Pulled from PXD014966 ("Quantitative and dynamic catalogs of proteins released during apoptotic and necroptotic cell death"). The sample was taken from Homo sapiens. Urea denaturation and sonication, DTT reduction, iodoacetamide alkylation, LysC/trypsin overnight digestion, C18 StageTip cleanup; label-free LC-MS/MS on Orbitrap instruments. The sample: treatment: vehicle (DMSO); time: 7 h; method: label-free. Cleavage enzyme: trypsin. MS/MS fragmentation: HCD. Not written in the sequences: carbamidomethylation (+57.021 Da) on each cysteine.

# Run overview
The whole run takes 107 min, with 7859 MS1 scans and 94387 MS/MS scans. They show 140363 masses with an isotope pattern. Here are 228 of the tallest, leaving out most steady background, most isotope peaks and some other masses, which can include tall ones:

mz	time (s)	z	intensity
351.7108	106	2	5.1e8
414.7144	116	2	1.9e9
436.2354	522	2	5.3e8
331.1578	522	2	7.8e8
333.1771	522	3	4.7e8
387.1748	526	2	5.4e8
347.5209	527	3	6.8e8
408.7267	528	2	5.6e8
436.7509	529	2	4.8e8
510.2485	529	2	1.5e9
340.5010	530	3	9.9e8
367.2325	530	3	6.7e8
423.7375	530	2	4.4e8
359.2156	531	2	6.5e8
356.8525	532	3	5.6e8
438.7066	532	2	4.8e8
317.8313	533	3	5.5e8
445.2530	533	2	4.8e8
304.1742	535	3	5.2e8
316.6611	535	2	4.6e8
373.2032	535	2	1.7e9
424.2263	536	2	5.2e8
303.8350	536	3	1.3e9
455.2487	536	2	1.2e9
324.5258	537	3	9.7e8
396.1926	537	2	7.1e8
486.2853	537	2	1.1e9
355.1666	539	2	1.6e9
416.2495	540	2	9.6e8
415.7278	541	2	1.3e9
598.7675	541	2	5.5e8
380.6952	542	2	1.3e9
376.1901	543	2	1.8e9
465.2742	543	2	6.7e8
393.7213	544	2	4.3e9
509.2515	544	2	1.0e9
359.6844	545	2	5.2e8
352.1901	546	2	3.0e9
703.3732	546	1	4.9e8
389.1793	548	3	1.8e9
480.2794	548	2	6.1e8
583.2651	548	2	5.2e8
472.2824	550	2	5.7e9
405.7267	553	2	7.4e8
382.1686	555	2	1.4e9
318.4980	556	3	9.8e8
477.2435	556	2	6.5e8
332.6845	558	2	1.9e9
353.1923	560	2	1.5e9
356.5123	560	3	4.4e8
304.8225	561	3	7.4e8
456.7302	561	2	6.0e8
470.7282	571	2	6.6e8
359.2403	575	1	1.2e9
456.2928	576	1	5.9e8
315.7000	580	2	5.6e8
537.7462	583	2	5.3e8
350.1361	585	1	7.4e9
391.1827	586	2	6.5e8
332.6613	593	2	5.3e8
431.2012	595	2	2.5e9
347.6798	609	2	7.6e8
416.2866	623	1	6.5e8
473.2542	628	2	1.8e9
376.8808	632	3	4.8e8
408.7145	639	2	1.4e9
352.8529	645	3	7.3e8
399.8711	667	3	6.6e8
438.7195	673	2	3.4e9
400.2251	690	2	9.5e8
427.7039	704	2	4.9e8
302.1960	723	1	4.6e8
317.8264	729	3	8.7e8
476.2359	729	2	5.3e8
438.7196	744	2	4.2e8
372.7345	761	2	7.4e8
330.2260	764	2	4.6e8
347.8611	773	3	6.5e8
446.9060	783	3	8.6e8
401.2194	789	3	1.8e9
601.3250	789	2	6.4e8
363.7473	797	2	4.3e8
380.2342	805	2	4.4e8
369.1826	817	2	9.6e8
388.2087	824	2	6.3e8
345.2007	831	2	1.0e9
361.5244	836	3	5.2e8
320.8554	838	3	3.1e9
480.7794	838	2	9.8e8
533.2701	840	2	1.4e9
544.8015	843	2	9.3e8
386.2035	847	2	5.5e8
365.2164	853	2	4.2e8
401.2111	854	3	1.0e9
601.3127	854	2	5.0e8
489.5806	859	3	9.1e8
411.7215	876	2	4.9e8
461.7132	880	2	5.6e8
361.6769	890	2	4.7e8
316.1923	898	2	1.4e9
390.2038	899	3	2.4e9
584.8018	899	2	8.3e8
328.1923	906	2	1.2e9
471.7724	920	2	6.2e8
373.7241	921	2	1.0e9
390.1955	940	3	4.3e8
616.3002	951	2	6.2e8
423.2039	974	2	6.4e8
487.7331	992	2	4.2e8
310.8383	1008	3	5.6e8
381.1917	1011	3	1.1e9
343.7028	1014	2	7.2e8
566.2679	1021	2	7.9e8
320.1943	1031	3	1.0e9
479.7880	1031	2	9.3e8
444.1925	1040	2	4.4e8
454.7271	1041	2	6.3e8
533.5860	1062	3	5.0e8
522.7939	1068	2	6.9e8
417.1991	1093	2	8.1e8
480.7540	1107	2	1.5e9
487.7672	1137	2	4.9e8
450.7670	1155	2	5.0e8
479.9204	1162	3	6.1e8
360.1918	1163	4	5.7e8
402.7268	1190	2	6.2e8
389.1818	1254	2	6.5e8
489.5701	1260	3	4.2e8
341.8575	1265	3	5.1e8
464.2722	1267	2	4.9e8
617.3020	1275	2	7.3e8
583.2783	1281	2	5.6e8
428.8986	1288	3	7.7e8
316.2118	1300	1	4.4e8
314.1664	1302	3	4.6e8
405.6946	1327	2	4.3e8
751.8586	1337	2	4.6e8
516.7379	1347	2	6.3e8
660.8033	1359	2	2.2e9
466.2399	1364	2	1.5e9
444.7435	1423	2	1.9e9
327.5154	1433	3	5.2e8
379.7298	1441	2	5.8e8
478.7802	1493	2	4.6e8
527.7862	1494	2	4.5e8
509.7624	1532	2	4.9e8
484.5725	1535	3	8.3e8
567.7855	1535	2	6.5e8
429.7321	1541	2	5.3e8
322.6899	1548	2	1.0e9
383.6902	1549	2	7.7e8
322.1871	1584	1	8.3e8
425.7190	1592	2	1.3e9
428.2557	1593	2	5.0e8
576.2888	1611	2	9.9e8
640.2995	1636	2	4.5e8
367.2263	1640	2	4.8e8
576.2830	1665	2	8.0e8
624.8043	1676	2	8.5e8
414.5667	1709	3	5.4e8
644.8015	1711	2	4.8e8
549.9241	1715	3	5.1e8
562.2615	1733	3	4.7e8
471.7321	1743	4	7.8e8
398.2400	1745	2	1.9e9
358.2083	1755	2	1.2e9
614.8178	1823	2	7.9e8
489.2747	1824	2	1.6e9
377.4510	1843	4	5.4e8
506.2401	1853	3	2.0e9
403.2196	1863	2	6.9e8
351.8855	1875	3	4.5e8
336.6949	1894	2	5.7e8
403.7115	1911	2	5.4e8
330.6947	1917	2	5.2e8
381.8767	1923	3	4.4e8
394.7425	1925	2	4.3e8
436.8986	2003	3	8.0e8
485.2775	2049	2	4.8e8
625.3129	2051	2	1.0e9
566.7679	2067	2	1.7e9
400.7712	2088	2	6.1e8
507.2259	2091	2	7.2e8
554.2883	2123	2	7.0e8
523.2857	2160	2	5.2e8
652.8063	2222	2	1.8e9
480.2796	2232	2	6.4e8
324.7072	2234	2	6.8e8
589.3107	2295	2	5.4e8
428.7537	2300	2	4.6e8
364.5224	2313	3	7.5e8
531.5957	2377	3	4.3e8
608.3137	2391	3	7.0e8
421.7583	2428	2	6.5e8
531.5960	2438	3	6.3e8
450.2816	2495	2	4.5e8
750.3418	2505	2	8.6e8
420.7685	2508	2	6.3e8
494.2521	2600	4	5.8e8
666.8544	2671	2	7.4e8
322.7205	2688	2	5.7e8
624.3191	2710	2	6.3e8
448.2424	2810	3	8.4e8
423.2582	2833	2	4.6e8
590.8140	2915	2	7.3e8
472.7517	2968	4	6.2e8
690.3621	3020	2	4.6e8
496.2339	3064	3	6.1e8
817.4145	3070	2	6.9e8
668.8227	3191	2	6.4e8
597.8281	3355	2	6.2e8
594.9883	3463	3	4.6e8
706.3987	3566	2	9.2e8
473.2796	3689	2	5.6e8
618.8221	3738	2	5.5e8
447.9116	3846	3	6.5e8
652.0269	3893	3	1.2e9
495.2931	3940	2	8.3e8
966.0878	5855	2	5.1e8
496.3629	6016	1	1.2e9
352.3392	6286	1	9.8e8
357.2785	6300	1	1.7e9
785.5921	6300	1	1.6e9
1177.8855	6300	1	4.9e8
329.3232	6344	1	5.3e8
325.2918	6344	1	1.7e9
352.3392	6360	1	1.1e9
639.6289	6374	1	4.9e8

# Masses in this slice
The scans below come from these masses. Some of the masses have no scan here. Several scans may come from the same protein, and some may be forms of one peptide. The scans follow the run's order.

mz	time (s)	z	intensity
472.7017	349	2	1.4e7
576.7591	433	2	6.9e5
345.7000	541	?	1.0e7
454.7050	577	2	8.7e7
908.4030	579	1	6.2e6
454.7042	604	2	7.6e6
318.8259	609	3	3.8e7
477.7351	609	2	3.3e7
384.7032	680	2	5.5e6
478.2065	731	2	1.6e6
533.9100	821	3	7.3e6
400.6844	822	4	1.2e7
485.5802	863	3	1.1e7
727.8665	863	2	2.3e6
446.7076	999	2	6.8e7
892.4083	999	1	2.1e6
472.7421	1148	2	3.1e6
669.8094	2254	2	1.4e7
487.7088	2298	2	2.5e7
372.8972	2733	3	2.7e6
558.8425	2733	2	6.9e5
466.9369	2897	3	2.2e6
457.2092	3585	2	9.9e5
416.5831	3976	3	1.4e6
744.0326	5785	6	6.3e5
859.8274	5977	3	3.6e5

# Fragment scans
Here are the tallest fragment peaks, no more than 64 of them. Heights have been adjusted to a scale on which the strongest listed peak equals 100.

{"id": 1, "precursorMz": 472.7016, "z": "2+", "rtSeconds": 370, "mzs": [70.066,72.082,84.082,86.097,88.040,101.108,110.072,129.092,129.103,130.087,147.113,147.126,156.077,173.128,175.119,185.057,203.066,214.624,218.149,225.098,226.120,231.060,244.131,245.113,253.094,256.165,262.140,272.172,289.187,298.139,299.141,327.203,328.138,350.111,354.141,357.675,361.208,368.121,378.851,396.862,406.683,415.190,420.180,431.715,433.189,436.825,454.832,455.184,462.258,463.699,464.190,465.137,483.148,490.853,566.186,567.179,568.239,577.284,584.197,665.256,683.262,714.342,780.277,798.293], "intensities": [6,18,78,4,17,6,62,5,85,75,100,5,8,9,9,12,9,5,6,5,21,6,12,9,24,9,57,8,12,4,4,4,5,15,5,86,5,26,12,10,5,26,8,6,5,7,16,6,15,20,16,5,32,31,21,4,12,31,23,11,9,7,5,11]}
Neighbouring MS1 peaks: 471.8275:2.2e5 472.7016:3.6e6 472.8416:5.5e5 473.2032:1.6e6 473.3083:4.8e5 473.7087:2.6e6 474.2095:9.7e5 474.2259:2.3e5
Proposed sequence: DDHDTVDK (confident, 99%)
Fragment annotation: 72.08 imm. V, 84.08 imm. K-NH3, 88.04 a1, 101.11 imm. K, 110.07 imm. H, 129.10 y1-H2O, 130.09 y1-NH3, 147.11 y1, 203.07 a2, 225.10 DH-CO internal, 231.06 b2, 244.13 y2-H2O, 245.11 y2-NH3, 253.09 DH internal, 262.14 y2, 350.11 b3-H2O, 354.14 HDT internal, 357.68 y6(2+), 361.21 y3, 368.12 b3, 415.19 y7(2+), 462.26 y4, 463.70 parent-H2O(2+), 464.19 parent-NH3(2+), 465.14 b4-H2O, 483.15 b4, 566.19 b5-H2O, 577.28 y5, 584.20 b5, 665.26 b6-H2O, 683.26 b6, 714.34 y6, 780.28 b7-H2O, 798.29 b7

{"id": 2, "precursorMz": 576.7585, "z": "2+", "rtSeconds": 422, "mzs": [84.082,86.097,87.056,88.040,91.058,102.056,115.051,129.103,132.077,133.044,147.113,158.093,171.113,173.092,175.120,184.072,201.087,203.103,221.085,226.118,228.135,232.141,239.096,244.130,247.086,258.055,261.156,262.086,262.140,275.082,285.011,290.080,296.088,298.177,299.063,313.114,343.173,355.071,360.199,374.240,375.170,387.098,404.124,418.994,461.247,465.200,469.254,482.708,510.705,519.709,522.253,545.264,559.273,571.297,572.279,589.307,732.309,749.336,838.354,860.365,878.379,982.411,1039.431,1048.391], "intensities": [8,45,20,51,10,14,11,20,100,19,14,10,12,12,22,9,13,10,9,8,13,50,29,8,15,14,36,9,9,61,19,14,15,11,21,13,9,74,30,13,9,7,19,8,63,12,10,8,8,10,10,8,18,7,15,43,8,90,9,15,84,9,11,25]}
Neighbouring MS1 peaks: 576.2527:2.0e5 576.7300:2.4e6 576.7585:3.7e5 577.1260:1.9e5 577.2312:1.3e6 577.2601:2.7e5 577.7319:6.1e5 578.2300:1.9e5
Proposed sequence: LGGSGGSN[Deamidated]GSSSGK (likely, 75%); or anything else (unlikely, 25%)
Fragment annotation: 84.08 imm. K-NH3, 86.10 imm. L/I, 129.10 y1-H2O, 147.11 y1, 171.11 b2, 228.14 b3, 522.25 y6, 838.35 y10, 982.41 y12, 1039.43 y13

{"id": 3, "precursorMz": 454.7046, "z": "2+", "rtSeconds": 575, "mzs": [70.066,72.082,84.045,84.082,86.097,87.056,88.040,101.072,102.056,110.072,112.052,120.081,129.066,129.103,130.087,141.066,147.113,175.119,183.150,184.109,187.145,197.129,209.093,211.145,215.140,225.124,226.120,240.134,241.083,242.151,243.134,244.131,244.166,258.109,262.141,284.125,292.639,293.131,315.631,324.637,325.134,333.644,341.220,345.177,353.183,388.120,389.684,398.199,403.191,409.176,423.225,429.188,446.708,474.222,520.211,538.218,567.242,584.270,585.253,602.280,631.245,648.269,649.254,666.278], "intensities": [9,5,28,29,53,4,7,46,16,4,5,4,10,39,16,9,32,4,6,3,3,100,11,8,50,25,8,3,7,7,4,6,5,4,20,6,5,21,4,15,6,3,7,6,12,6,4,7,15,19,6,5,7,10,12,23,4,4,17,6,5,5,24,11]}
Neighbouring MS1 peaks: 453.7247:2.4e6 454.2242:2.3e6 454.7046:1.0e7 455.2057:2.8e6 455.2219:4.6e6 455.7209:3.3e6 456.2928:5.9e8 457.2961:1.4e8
Proposed sequence: ELQEM[Oxidation]DK (confident, 99%)
Fragment annotation: 84.05 imm. E-H2O, 84.08 imm. K-NH3, 86.10 imm. L/I, 88.04 imm. D, 101.07 imm. Q, 102.06 a1, 129.10 y1-H2O, 130.09 y1-NH3, 147.11 y1, 215.14 a2, 225.12 b2-H2O, 242.15 LQ internal, 243.13 b2, 244.13 y2-H2O, 258.11 QE internal, 262.14 y2, 324.64 y5-H2O(2+), 333.64 y5(2+), 345.18 y3-CH4SO, 353.18 b3-H2O, 409.18 y3, 474.22 y4-CH4SO, 520.21 y4-H2O, 538.22 y4, 602.28 y5-CH4SO, 648.27 y5-H2O, 649.25 y5-NH3, 666.28 y5

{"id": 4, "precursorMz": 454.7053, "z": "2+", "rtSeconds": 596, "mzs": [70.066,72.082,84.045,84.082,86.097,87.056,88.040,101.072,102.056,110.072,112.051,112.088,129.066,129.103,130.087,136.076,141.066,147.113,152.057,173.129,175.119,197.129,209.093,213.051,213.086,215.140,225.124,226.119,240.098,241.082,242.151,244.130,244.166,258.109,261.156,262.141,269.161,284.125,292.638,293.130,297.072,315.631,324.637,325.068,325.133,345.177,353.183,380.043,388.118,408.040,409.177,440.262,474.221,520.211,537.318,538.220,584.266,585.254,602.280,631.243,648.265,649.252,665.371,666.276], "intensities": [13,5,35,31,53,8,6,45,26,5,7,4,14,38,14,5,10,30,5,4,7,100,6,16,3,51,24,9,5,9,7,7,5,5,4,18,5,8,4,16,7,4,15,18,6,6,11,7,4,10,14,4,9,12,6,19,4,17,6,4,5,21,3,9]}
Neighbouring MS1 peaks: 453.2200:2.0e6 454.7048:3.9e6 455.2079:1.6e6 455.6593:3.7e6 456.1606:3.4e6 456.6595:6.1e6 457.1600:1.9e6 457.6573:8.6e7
Same precursor as scan 3 and at about the same time. The peaks in common include that scan's y1, y2, y3, y4 and y5.
Proposed sequence: ELQEM[Oxidation]DK (confident, 99%)
Fragment annotation: 84.05 imm. E-H2O, 84.08 imm. K-NH3, 86.10 imm. L/I, 88.04 imm. D, 101.07 imm. Q, 102.06 a1, 129.10 y1-H2O, 130.09 y1-NH3, 147.11 y1, 215.14 a2, 225.12 b2-H2O, 244.13 y2-H2O, 262.14 y2, 324.64 y5-H2O(2+), 325.13 y5-NH3(2+), 345.18 y3-CH4SO, 353.18 b3-H2O, 409.18 y3, 474.22 y4-CH4SO, 520.21 y4-H2O, 538.22 y4, 602.28 y5-CH4SO, 648.27 y5-H2O, 649.25 y5-NH3, 666.28 y5

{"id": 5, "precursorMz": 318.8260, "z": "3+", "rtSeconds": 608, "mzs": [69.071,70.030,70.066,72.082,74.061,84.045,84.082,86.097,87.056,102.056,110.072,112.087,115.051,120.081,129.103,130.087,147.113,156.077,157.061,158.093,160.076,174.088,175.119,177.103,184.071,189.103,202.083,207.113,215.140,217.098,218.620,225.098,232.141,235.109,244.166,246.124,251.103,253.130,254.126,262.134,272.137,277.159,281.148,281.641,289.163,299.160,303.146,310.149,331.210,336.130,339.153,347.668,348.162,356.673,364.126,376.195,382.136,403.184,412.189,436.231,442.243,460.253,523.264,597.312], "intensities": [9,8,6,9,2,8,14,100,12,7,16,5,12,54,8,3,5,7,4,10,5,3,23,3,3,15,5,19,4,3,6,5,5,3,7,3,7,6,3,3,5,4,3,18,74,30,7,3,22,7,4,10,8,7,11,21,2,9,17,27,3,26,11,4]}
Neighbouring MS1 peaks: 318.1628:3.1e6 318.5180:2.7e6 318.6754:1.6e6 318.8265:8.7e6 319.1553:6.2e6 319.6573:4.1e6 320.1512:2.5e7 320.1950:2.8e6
Proposed sequence: NSLDSFGGR isolated at M+2 (probable, 90%)
Fragment annotation: 86.10 imm. L/I, 87.06 a1, 112.09 imm. R-NH3, 115.05 GG internal, 120.08 imm. F, 158.09 y1-NH3, 174.09 a2, 175.12 y1, 184.07 b2-H2O, 202.08 b2, 207.11 SF-CO internal, 217.10 SF-H2O internal, 218.62 y4(2+), 232.14 y2, 235.11 SF internal, 253.13 y5-H2O(2+), 262.13 y5(2+), 272.14 y3-NH3, 289.16 y3, 376.20 y7(2+), 403.18 SLDS internal, 436.23 y4, 523.26 y5

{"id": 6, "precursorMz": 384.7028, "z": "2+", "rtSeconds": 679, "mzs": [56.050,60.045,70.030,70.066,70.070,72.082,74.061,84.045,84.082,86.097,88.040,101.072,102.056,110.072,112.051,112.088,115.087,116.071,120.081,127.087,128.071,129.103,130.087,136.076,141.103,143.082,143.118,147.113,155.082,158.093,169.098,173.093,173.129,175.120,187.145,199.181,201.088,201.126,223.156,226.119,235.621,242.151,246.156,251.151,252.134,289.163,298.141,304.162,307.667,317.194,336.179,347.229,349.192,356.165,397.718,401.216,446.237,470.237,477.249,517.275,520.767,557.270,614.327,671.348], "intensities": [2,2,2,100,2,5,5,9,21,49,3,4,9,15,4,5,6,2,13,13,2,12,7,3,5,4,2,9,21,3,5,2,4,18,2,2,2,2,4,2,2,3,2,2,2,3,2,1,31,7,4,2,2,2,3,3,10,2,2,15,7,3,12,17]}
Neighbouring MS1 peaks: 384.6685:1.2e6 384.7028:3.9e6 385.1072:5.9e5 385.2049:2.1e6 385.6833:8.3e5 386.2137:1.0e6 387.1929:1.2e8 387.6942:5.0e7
Proposed sequence: PGPAEAAR (confident, 99%)
Fragment annotation: 70.07 imm. P, 84.05 imm. E-H2O, 102.06 imm. E, 112.09 imm. R-NH3, 115.09 AA-CO internal, 127.09 a2, 141.10 PA-CO internal, 143.08 AA internal, 155.08 b2, 158.09 y1-NH3, 169.10 PA internal, 173.09 AE-CO internal, 175.12 y1, 201.09 AE internal, 226.12 GPA internal, 246.16 y2, 252.13 b3, 298.14 PAE internal, 307.67 y6(2+), 317.19 y3, 336.18 y7(2+), 446.24 y4, 517.28 y5, 614.33 y6, 671.35 y7

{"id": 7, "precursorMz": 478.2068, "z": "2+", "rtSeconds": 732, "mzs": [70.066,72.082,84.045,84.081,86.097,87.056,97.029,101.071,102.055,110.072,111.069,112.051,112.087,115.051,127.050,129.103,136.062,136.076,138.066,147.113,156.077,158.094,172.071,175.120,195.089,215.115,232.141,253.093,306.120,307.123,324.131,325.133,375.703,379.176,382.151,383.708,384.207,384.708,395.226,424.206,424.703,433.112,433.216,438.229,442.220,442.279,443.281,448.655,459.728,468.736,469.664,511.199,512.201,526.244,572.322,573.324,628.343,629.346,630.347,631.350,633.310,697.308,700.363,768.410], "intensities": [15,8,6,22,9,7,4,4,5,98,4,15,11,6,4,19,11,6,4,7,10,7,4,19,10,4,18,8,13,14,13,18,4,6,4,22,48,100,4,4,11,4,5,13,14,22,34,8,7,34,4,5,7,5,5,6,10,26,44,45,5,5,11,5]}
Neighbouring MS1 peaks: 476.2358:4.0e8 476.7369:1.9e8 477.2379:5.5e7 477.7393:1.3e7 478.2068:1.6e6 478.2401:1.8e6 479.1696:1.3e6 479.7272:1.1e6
Proposed sequence: GGGSGNFM[Oxidation]GR (probable, 90%)
Fragment annotation: 87.06 a2, 112.09 imm. R-NH3, 115.05 b2, 158.09 y1-NH3, 172.07 b3, 175.12 y1, 215.12 y2-NH3, 232.14 y2, 379.18 y3, 526.24 y4, 633.31 y6-CH4SO, 697.31 y6

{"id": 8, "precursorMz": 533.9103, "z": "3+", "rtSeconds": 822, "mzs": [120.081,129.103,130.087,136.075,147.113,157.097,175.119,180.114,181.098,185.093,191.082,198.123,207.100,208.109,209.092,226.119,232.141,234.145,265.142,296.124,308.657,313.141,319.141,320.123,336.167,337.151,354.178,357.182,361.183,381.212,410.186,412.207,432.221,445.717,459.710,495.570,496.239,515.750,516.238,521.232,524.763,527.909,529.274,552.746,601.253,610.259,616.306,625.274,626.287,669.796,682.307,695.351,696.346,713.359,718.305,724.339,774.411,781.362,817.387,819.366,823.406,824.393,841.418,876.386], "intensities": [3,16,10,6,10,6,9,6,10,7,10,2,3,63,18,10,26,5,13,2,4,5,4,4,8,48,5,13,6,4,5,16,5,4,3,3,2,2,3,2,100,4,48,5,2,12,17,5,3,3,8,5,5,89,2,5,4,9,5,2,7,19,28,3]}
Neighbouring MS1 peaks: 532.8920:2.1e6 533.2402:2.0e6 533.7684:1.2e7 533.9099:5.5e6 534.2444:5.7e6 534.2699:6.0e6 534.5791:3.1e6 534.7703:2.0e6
Proposed sequence: DRHESVGHGEDFSK (probable, 90%)
Fragment annotation: 120.08 imm. F, 129.10 y1-H2O, 130.09 y1-NH3, 147.11 y1, 234.15 y2, 313.14 b5(2+), 381.21 y3, 410.19 y7(2+), 459.71 b8(2+), 495.57 y13(3+), 496.24 y4, 527.91 parent-H2O(3+), 552.75 b10(2+), 601.25 b11-H2O(2+), 610.26 b11(2+), 625.27 b5, 682.31 y6, 696.35 a6, 718.31 b13-H2O(2+), 724.34 b6, 781.36 b7, 819.37 y7, 876.39 y8
Likely interfering peptide: QPQPSPAEGR/2 at m/z 533.77, with 175.12 y1, 226.12 b2, 232.14 y2, 354.18 b3, 361.18 y3, 432.22 y4, 529.27 y5, 616.31 y6, 713.36 y7, 841.42 y8

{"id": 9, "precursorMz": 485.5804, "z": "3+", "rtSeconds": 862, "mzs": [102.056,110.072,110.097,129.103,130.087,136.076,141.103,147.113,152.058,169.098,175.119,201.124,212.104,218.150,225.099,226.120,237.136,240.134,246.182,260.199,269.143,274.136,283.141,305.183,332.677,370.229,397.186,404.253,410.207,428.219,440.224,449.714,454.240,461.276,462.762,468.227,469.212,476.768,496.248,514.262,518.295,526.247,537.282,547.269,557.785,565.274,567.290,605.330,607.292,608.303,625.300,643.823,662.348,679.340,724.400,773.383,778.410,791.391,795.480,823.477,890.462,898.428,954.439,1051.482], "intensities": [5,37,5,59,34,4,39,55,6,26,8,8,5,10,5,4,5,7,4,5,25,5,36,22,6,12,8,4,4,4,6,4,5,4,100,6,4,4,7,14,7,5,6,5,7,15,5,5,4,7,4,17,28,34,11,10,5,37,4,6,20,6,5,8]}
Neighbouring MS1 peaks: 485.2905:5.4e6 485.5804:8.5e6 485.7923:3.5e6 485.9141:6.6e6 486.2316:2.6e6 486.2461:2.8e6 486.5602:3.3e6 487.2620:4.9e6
Proposed sequence: PAATSHVEGSGGVSAK (confident, 99%)
Fragment annotation: 102.06 imm. E, 110.07 imm. H, 129.10 y1-H2O, 130.09 y1-NH3, 141.10 a2, 147.11 y1, 169.10 b2, 201.12 y2-NH3, 218.15 y2, 225.10 SH internal, 237.14 HV internal, 240.13 b3, 274.14 b6-H2O(2+), 283.14 b6(2+), 305.18 y3, 332.68 b7(2+), 397.19 ATSH internal, 404.25 y4, 410.21 b5-H2O, 428.22 b5, 461.28 y5, 514.26 y11(2+), 518.30 y6, 526.25 b12(2+), 537.28 a6, 547.27 b6-H2O, 557.79 y12(2+), 565.27 b6, 605.33 y7, 608.30 y13(2+), 643.82 y14(2+), 662.35 y8, 679.34 y15(2+), 773.38 y9-H2O, 791.39 y9, 890.46 y10, 1051.48 b12

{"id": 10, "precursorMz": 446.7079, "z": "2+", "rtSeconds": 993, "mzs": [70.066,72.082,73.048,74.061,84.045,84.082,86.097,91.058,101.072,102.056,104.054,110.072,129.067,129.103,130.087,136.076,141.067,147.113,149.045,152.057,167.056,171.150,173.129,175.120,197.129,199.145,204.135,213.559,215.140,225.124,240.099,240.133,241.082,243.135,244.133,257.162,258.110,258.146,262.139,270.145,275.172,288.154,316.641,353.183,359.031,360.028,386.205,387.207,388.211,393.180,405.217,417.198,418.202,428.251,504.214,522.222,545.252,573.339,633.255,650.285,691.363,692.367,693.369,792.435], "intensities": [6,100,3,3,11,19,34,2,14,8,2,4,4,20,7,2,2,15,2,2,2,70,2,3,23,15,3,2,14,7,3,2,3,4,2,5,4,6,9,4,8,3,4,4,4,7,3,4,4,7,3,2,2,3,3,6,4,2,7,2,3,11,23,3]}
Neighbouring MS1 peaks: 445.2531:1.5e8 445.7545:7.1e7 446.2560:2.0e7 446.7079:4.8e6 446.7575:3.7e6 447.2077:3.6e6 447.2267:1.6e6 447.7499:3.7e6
Compared with scan 3, this peptide measures about 15.99 Da lighter. The peaks in common include that scan's b2, y1 and y2. Shifted by that mass: that scan's y3 to 393.18, y4 to 522.22, y5 to 650.29.
Proposed sequence: ELQEMDK (confident, 99%)
Fragment annotation: 84.05 imm. E-H2O, 84.08 imm. K-NH3, 86.10 imm. L/I, 101.07 imm. Q, 102.06 a1, 104.05 imm. M, 129.10 y1-H2O, 130.09 y1-NH3, 147.11 y1, 215.14 a2, 225.12 b2-H2O, 243.14 b2, 244.13 y2-H2O, 262.14 y2, 316.64 y5-H2O(2+), 353.18 b3-H2O, 393.18 y3, 504.21 y4-H2O, 522.22 y4, 633.26 y5-NH3, 650.29 y5

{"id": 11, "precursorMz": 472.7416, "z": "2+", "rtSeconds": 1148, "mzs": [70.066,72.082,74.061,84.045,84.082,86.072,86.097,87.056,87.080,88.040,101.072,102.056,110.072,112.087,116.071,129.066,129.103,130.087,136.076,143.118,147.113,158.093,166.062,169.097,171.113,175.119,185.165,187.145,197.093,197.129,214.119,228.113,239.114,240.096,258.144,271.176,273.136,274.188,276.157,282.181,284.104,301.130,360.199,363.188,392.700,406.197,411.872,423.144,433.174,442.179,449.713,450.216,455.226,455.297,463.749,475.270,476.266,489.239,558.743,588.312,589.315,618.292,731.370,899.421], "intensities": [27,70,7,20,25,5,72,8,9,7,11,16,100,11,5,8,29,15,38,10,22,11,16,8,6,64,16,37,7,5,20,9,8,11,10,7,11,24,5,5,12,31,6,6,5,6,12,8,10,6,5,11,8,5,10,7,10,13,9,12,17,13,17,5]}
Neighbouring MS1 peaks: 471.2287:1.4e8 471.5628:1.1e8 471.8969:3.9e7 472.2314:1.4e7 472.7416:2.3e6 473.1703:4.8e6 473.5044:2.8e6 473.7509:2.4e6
Proposed sequence: VNLEEQGR (confident, 99%)
Fragment annotation: 72.08 imm. V, 84.05 imm. E-H2O, 86.10 imm. L/I, 87.06 imm. N, 101.07 imm. Q, 102.06 imm. E, 112.09 imm. R-NH3, 158.09 y1-NH3, 175.12 y1, 197.09 b2-NH3, 214.12 b2, 301.13 y5-NH3(2+), 360.20 y3, 489.24 y4, 618.29 y5, 731.37 y6

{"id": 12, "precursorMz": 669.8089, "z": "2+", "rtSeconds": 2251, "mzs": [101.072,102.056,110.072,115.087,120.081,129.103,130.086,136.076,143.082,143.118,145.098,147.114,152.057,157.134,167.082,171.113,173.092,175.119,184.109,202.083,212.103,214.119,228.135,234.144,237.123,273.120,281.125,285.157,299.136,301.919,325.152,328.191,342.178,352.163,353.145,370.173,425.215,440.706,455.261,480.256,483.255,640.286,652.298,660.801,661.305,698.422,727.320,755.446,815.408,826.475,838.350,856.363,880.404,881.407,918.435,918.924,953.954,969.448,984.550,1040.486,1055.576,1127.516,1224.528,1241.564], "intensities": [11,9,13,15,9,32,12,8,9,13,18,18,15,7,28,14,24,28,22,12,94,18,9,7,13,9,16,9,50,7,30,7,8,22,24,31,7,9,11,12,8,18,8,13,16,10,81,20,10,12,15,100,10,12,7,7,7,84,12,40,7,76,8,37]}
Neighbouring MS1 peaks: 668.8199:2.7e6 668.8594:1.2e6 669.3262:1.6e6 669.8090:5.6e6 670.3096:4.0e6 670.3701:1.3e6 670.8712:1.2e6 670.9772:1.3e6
Proposed sequence: PNSALESCSFAR (confident, 99%)
Fragment annotation: 102.06 imm. E, 120.08 imm. F, 175.12 y1, 184.11 a2, 202.08 NS internal, 212.10 b2, 273.12 NSA internal, 281.13 b3-H2O, 299.14 b3, 342.18 a4, 352.16 b4-H2O, 353.15 b4-NH3, 370.17 b4, 455.26 a5, 480.26 y4, 483.26 b5, 640.29 y5, 660.80 parent-H2O(2+), 661.31 parent-H2O(2+) isotope, 727.32 y6, 838.35 y7-H2O, 856.36 y7, 969.45 y8, 1040.49 y9, 1127.52 y10, 1224.53 y11-NH3, 1241.56 y11

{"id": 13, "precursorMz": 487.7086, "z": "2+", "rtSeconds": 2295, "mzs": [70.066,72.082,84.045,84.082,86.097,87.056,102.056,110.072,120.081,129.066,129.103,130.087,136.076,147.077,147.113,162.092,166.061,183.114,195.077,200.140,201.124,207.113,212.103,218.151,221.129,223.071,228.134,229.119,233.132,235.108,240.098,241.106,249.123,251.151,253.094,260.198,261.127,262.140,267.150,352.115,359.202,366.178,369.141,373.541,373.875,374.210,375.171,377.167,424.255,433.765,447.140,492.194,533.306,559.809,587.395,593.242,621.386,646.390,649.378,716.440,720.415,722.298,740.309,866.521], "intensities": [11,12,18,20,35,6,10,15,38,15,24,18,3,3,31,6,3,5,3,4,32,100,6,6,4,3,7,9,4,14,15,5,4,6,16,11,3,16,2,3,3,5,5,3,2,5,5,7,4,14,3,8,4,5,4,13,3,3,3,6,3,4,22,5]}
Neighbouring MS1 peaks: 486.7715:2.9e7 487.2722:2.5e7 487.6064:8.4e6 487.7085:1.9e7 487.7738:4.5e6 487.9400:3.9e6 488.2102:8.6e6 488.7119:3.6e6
Proposed sequence: SFFTDDDK (confident, 99%)
Fragment annotation: 84.08 imm. K-NH3, 120.08 imm. F, 129.10 y1-H2O, 130.09 y1-NH3, 147.11 y1, 207.11 a2, 221.13 FT-CO internal, 235.11 b2, 249.12 FT internal, 262.14 y2, 377.17 y3, 447.14 TDDD internal, 492.19 y4, 593.24 y5, 722.30 y6-H2O, 740.31 y6

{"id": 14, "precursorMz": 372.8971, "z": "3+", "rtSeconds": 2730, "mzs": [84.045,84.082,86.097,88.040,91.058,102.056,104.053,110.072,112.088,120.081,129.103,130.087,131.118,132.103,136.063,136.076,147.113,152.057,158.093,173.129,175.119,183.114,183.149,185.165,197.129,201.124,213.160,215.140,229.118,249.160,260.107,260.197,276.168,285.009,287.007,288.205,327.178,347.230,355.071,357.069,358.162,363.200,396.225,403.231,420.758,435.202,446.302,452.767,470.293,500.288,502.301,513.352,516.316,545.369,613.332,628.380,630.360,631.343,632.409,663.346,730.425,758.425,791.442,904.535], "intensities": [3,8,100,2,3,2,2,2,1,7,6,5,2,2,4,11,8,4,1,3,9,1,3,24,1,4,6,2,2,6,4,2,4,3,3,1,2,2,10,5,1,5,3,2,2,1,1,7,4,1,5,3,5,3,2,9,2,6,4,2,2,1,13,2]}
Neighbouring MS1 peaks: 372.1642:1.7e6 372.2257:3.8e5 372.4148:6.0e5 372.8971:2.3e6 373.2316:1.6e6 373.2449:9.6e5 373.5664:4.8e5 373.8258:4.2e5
Proposed sequence: LVLYDRPLK (confident, 99%)
Fragment annotation: 84.08 imm. K-NH3, 86.10 imm. L/I, 88.04 imm. D, 112.09 imm. R-NH3, 129.10 y1-H2O, 130.09 y1-NH3, 136.08 imm. Y, 147.11 y1, 185.17 a2, 213.16 b2, 260.20 y2, 396.23 y6(2+), 435.20 YDR internal, 452.77 y7(2+), 502.30 y8(2+), 513.35 y4, 628.38 y5, 791.44 y6, 904.54 y7

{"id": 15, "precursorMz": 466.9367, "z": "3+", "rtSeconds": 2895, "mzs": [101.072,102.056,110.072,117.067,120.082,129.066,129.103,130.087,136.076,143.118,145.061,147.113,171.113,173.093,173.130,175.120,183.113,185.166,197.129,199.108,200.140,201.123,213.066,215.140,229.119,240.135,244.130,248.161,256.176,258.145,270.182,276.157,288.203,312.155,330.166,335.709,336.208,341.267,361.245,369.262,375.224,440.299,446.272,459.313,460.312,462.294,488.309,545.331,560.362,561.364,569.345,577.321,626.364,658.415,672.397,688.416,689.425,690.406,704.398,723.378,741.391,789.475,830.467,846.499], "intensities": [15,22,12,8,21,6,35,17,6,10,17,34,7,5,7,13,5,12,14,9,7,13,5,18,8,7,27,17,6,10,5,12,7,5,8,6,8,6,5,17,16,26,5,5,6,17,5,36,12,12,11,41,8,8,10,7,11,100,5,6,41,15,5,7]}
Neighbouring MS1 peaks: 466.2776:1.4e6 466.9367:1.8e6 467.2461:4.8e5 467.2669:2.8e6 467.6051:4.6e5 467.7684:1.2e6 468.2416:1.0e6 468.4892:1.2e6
Proposed sequence: RVIAEGDLGIVEK (confident, 99%)
Fragment annotation: 102.06 imm. E, 129.10 y1-H2O, 130.09 y1-NH3, 147.11 y1, 256.18 b2, 258.15 y2-H2O, 270.18 GIV internal, 276.16 y2, 341.27 a3, 369.26 b3, 375.22 y3, 440.30 b4, 488.31 y4, 545.33 y5, 569.35 b5, 626.36 b6, 658.42 y6, 723.38 b7-H2O, 741.39 b7, 830.47 y8

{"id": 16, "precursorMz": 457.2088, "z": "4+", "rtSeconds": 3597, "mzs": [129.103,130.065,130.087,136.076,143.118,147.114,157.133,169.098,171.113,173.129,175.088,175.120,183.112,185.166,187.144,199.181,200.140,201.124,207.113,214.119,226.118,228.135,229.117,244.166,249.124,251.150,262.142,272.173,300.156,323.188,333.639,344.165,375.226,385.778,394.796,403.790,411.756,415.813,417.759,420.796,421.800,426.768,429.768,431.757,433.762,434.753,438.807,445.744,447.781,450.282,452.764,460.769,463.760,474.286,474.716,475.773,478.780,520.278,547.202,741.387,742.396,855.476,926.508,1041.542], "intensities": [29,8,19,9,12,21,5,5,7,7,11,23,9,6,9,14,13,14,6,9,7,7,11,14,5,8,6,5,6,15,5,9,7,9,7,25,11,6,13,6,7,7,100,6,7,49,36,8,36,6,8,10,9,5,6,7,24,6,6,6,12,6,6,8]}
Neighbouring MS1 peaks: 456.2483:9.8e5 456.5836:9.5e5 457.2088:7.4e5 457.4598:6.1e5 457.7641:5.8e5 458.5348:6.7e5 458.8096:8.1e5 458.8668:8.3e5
Proposed sequence: no confident match

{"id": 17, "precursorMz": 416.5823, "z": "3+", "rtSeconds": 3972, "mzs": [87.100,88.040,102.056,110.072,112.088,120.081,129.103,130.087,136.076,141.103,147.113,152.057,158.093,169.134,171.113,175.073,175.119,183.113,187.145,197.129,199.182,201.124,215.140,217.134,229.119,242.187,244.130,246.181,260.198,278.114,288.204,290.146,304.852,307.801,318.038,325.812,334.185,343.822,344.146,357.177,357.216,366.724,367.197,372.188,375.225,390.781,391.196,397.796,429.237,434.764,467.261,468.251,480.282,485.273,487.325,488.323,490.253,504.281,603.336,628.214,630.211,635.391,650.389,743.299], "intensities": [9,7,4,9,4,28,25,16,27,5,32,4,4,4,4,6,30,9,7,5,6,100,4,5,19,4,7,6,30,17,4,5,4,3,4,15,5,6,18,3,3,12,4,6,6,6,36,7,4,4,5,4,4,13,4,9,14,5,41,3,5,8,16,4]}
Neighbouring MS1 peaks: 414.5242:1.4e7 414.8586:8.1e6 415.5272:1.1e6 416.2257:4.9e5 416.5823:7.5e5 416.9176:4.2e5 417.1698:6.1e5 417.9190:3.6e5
Proposed sequence: KDQLIYNLLK (confident, 99%)
Fragment annotation: 88.04 imm. D, 129.10 y1-H2O, 130.09 y1-NH3, 136.08 imm. Y, 147.11 y1, 187.15 y3(2+), 242.19 y2-H2O, 244.13 b2, 260.20 y2, 357.18 DQL internal, 372.19 b3, 391.20 IYN internal, 467.26 b4-H2O, 468.25 b4-NH3, 485.27 b4, 487.33 y4, 504.28 LIYN internal, 650.39 y5

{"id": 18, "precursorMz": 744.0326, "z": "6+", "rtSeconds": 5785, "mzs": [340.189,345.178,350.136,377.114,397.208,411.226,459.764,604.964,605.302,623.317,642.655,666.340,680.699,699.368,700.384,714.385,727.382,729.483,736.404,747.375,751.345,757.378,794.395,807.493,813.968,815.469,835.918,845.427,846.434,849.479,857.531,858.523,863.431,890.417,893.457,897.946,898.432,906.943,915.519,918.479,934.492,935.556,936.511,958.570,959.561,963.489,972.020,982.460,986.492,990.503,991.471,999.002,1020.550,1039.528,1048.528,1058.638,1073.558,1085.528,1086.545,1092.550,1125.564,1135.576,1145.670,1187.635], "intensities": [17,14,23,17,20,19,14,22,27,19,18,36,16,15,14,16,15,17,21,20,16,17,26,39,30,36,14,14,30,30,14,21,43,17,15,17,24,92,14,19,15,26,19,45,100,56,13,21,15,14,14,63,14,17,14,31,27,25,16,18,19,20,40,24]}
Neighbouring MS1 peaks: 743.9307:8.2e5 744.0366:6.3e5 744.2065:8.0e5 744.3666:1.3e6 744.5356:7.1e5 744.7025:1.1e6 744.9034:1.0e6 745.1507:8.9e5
Proposed sequence: DCTPIEYPKPDGQISFDLLSSVALSGTNHEHDQPAHLTLR (probable, 90%)
Fragment annotation: 340.19 PIE internal, 345.18 SSVA internal, 350.14 SFD internal, 377.11 b3, 459.76 y8-NH3(2+), 604.96 y16(3+), 605.30 y16(3+) isotope, 623.32 PKPDGQ internal, 642.66 y17(3+), 666.34 y18(3+), 699.37 y19(3+), 727.38 y12(2+), 751.35 b13(2+), 757.38 y21(3+), 807.49 y7, 863.43 y15(2+), 897.95 y16-H2O(2+), 898.43 y16-NH3(2+), 906.94 y16(2+), 935.56 y8, 963.49 y17(2+), 982.46 b17(2+), 990.50 y18-NH3(2+), 999.00 y18(2+), 1039.53 y19-H2O(2+), 1048.53 y19(2+), 1086.55 b19-H2O(2+), 1135.58 y21(2+), 1187.64 y10

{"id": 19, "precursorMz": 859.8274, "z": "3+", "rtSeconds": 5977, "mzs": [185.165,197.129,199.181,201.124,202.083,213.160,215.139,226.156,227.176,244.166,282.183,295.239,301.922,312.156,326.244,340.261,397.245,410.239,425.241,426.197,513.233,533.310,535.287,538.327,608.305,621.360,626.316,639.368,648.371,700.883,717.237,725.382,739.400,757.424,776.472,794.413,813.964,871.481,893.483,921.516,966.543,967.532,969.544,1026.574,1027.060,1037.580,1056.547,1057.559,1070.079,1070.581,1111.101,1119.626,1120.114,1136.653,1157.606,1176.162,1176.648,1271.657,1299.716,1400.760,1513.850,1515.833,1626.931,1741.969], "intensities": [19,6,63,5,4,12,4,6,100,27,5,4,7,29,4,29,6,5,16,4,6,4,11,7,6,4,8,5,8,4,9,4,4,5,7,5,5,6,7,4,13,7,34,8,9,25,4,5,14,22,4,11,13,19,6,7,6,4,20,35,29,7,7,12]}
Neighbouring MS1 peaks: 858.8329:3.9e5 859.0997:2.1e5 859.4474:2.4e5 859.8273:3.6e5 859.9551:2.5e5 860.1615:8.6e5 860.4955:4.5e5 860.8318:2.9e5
Proposed sequence: LLIVSNPVDILTYVAW[Trp->Kynurenin]KISGFPK (probable, 90%)
Fragment annotation: 185.17 IV-CO internal, 197.13 PV internal, 199.18 a2, 201.12 IS internal, 202.08 SN internal, 213.16 IV internal, 215.14 LT internal, 226.16 y2-H2O, 227.18 b2, 244.17 y2, 312.16 PVD internal, 326.24 LIV internal, 340.26 b3, 425.24 PVDI internal, 426.20 NPVD internal, 535.29 y5, 538.33 PVDIL internal, 639.37 PVDILT internal, 648.37 y6, 700.88 y12(2+), 757.42 y13(2+), 776.47 y7, 813.96 y14(2+), 871.48 y15(2+), 966.54 y8, 969.54 y17(2+), 1026.57 y18(2+), 1037.58 y9, 1070.08 y19(2+), 1070.58 y19(2+) isotope, 1111.10 y20-NH3(2+), 1119.63 y20(2+), 1136.65 y10, 1176.16 y21(2+), 1299.72 y11, 1400.76 y12, 1513.85 y13, 1626.93 y14, 1741.97 y15

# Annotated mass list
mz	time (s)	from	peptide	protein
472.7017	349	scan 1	DDHDTVDK	HNRNPA3
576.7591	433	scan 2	LGGSGGSN[Deamidated]GSSSGK (uncertain)	RBM15, if the peptide is right
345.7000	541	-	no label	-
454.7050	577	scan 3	ELQEM[Oxidation]DK	ARHGDIB
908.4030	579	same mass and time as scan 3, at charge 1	ELQEM[Oxidation]DK	ARHGDIB
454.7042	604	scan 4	ELQEM[Oxidation]DK	ARHGDIB
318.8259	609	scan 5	NSLDSFGGR isolated at M+2	ZNF326
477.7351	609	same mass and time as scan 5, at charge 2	NSLDSFGGR isolated at M+2	ZNF326
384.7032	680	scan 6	PGPAEAAR	FDXR
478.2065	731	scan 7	GGGSGNFM[Oxidation]GR	HNRNPA3
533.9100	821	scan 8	DRHESVGHGEDFSK	MED1
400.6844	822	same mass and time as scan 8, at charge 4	DRHESVGHGEDFSK	MED1
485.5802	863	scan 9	PAATSHVEGSGGVSAK	ZNF512
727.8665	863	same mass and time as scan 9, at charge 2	PAATSHVEGSGGVSAK	ZNF512
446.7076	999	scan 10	ELQEMDK	ARHGDIB
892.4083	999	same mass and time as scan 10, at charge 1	ELQEMDK	ARHGDIB
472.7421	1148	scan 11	VNLEEQGR	SETD2
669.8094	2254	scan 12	PNSALESCSFAR	RANGAP1
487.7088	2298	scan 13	SFFTDDDK	ARHGDIB
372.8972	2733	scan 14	LVLYDRPLK	RBM15
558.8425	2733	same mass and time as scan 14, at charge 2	LVLYDRPLK	RBM15
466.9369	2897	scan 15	RVIAEGDLGIVEK	BPNT1
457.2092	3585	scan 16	no label	-
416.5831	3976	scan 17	KDQLIYNLLK	LDHA
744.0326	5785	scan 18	DCTPIEYPKPDGQISFDLLSSVALSGTNHEHDQPAHLTLR	ETFDH
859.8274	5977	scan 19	LLIVSNPVDILTYVAW[Trp->Kynurenin]KISGFPK	LDHA

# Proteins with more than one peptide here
- Scans 1 and 7: 2 peptides of Heterogeneous nuclear ribonucleoprotein A3 (HNRNPA3, P51991). These scans cover residues 175-182 and 217-226 of its 378 residues.
- Scans 3, 4, 10 and 13: 2 peptides of Rho GDP-dissociation inhibitor 2 (ARHGDIB, P52566). These scans cover residues 34-40 and 176-183 of its 201 residues.
- Scans 17 and 19: 2 peptides of L-lactate dehydrogenase A chain (LDHA, P00338). These scans cover residues 5-14 and 133-155 of its 332 residues.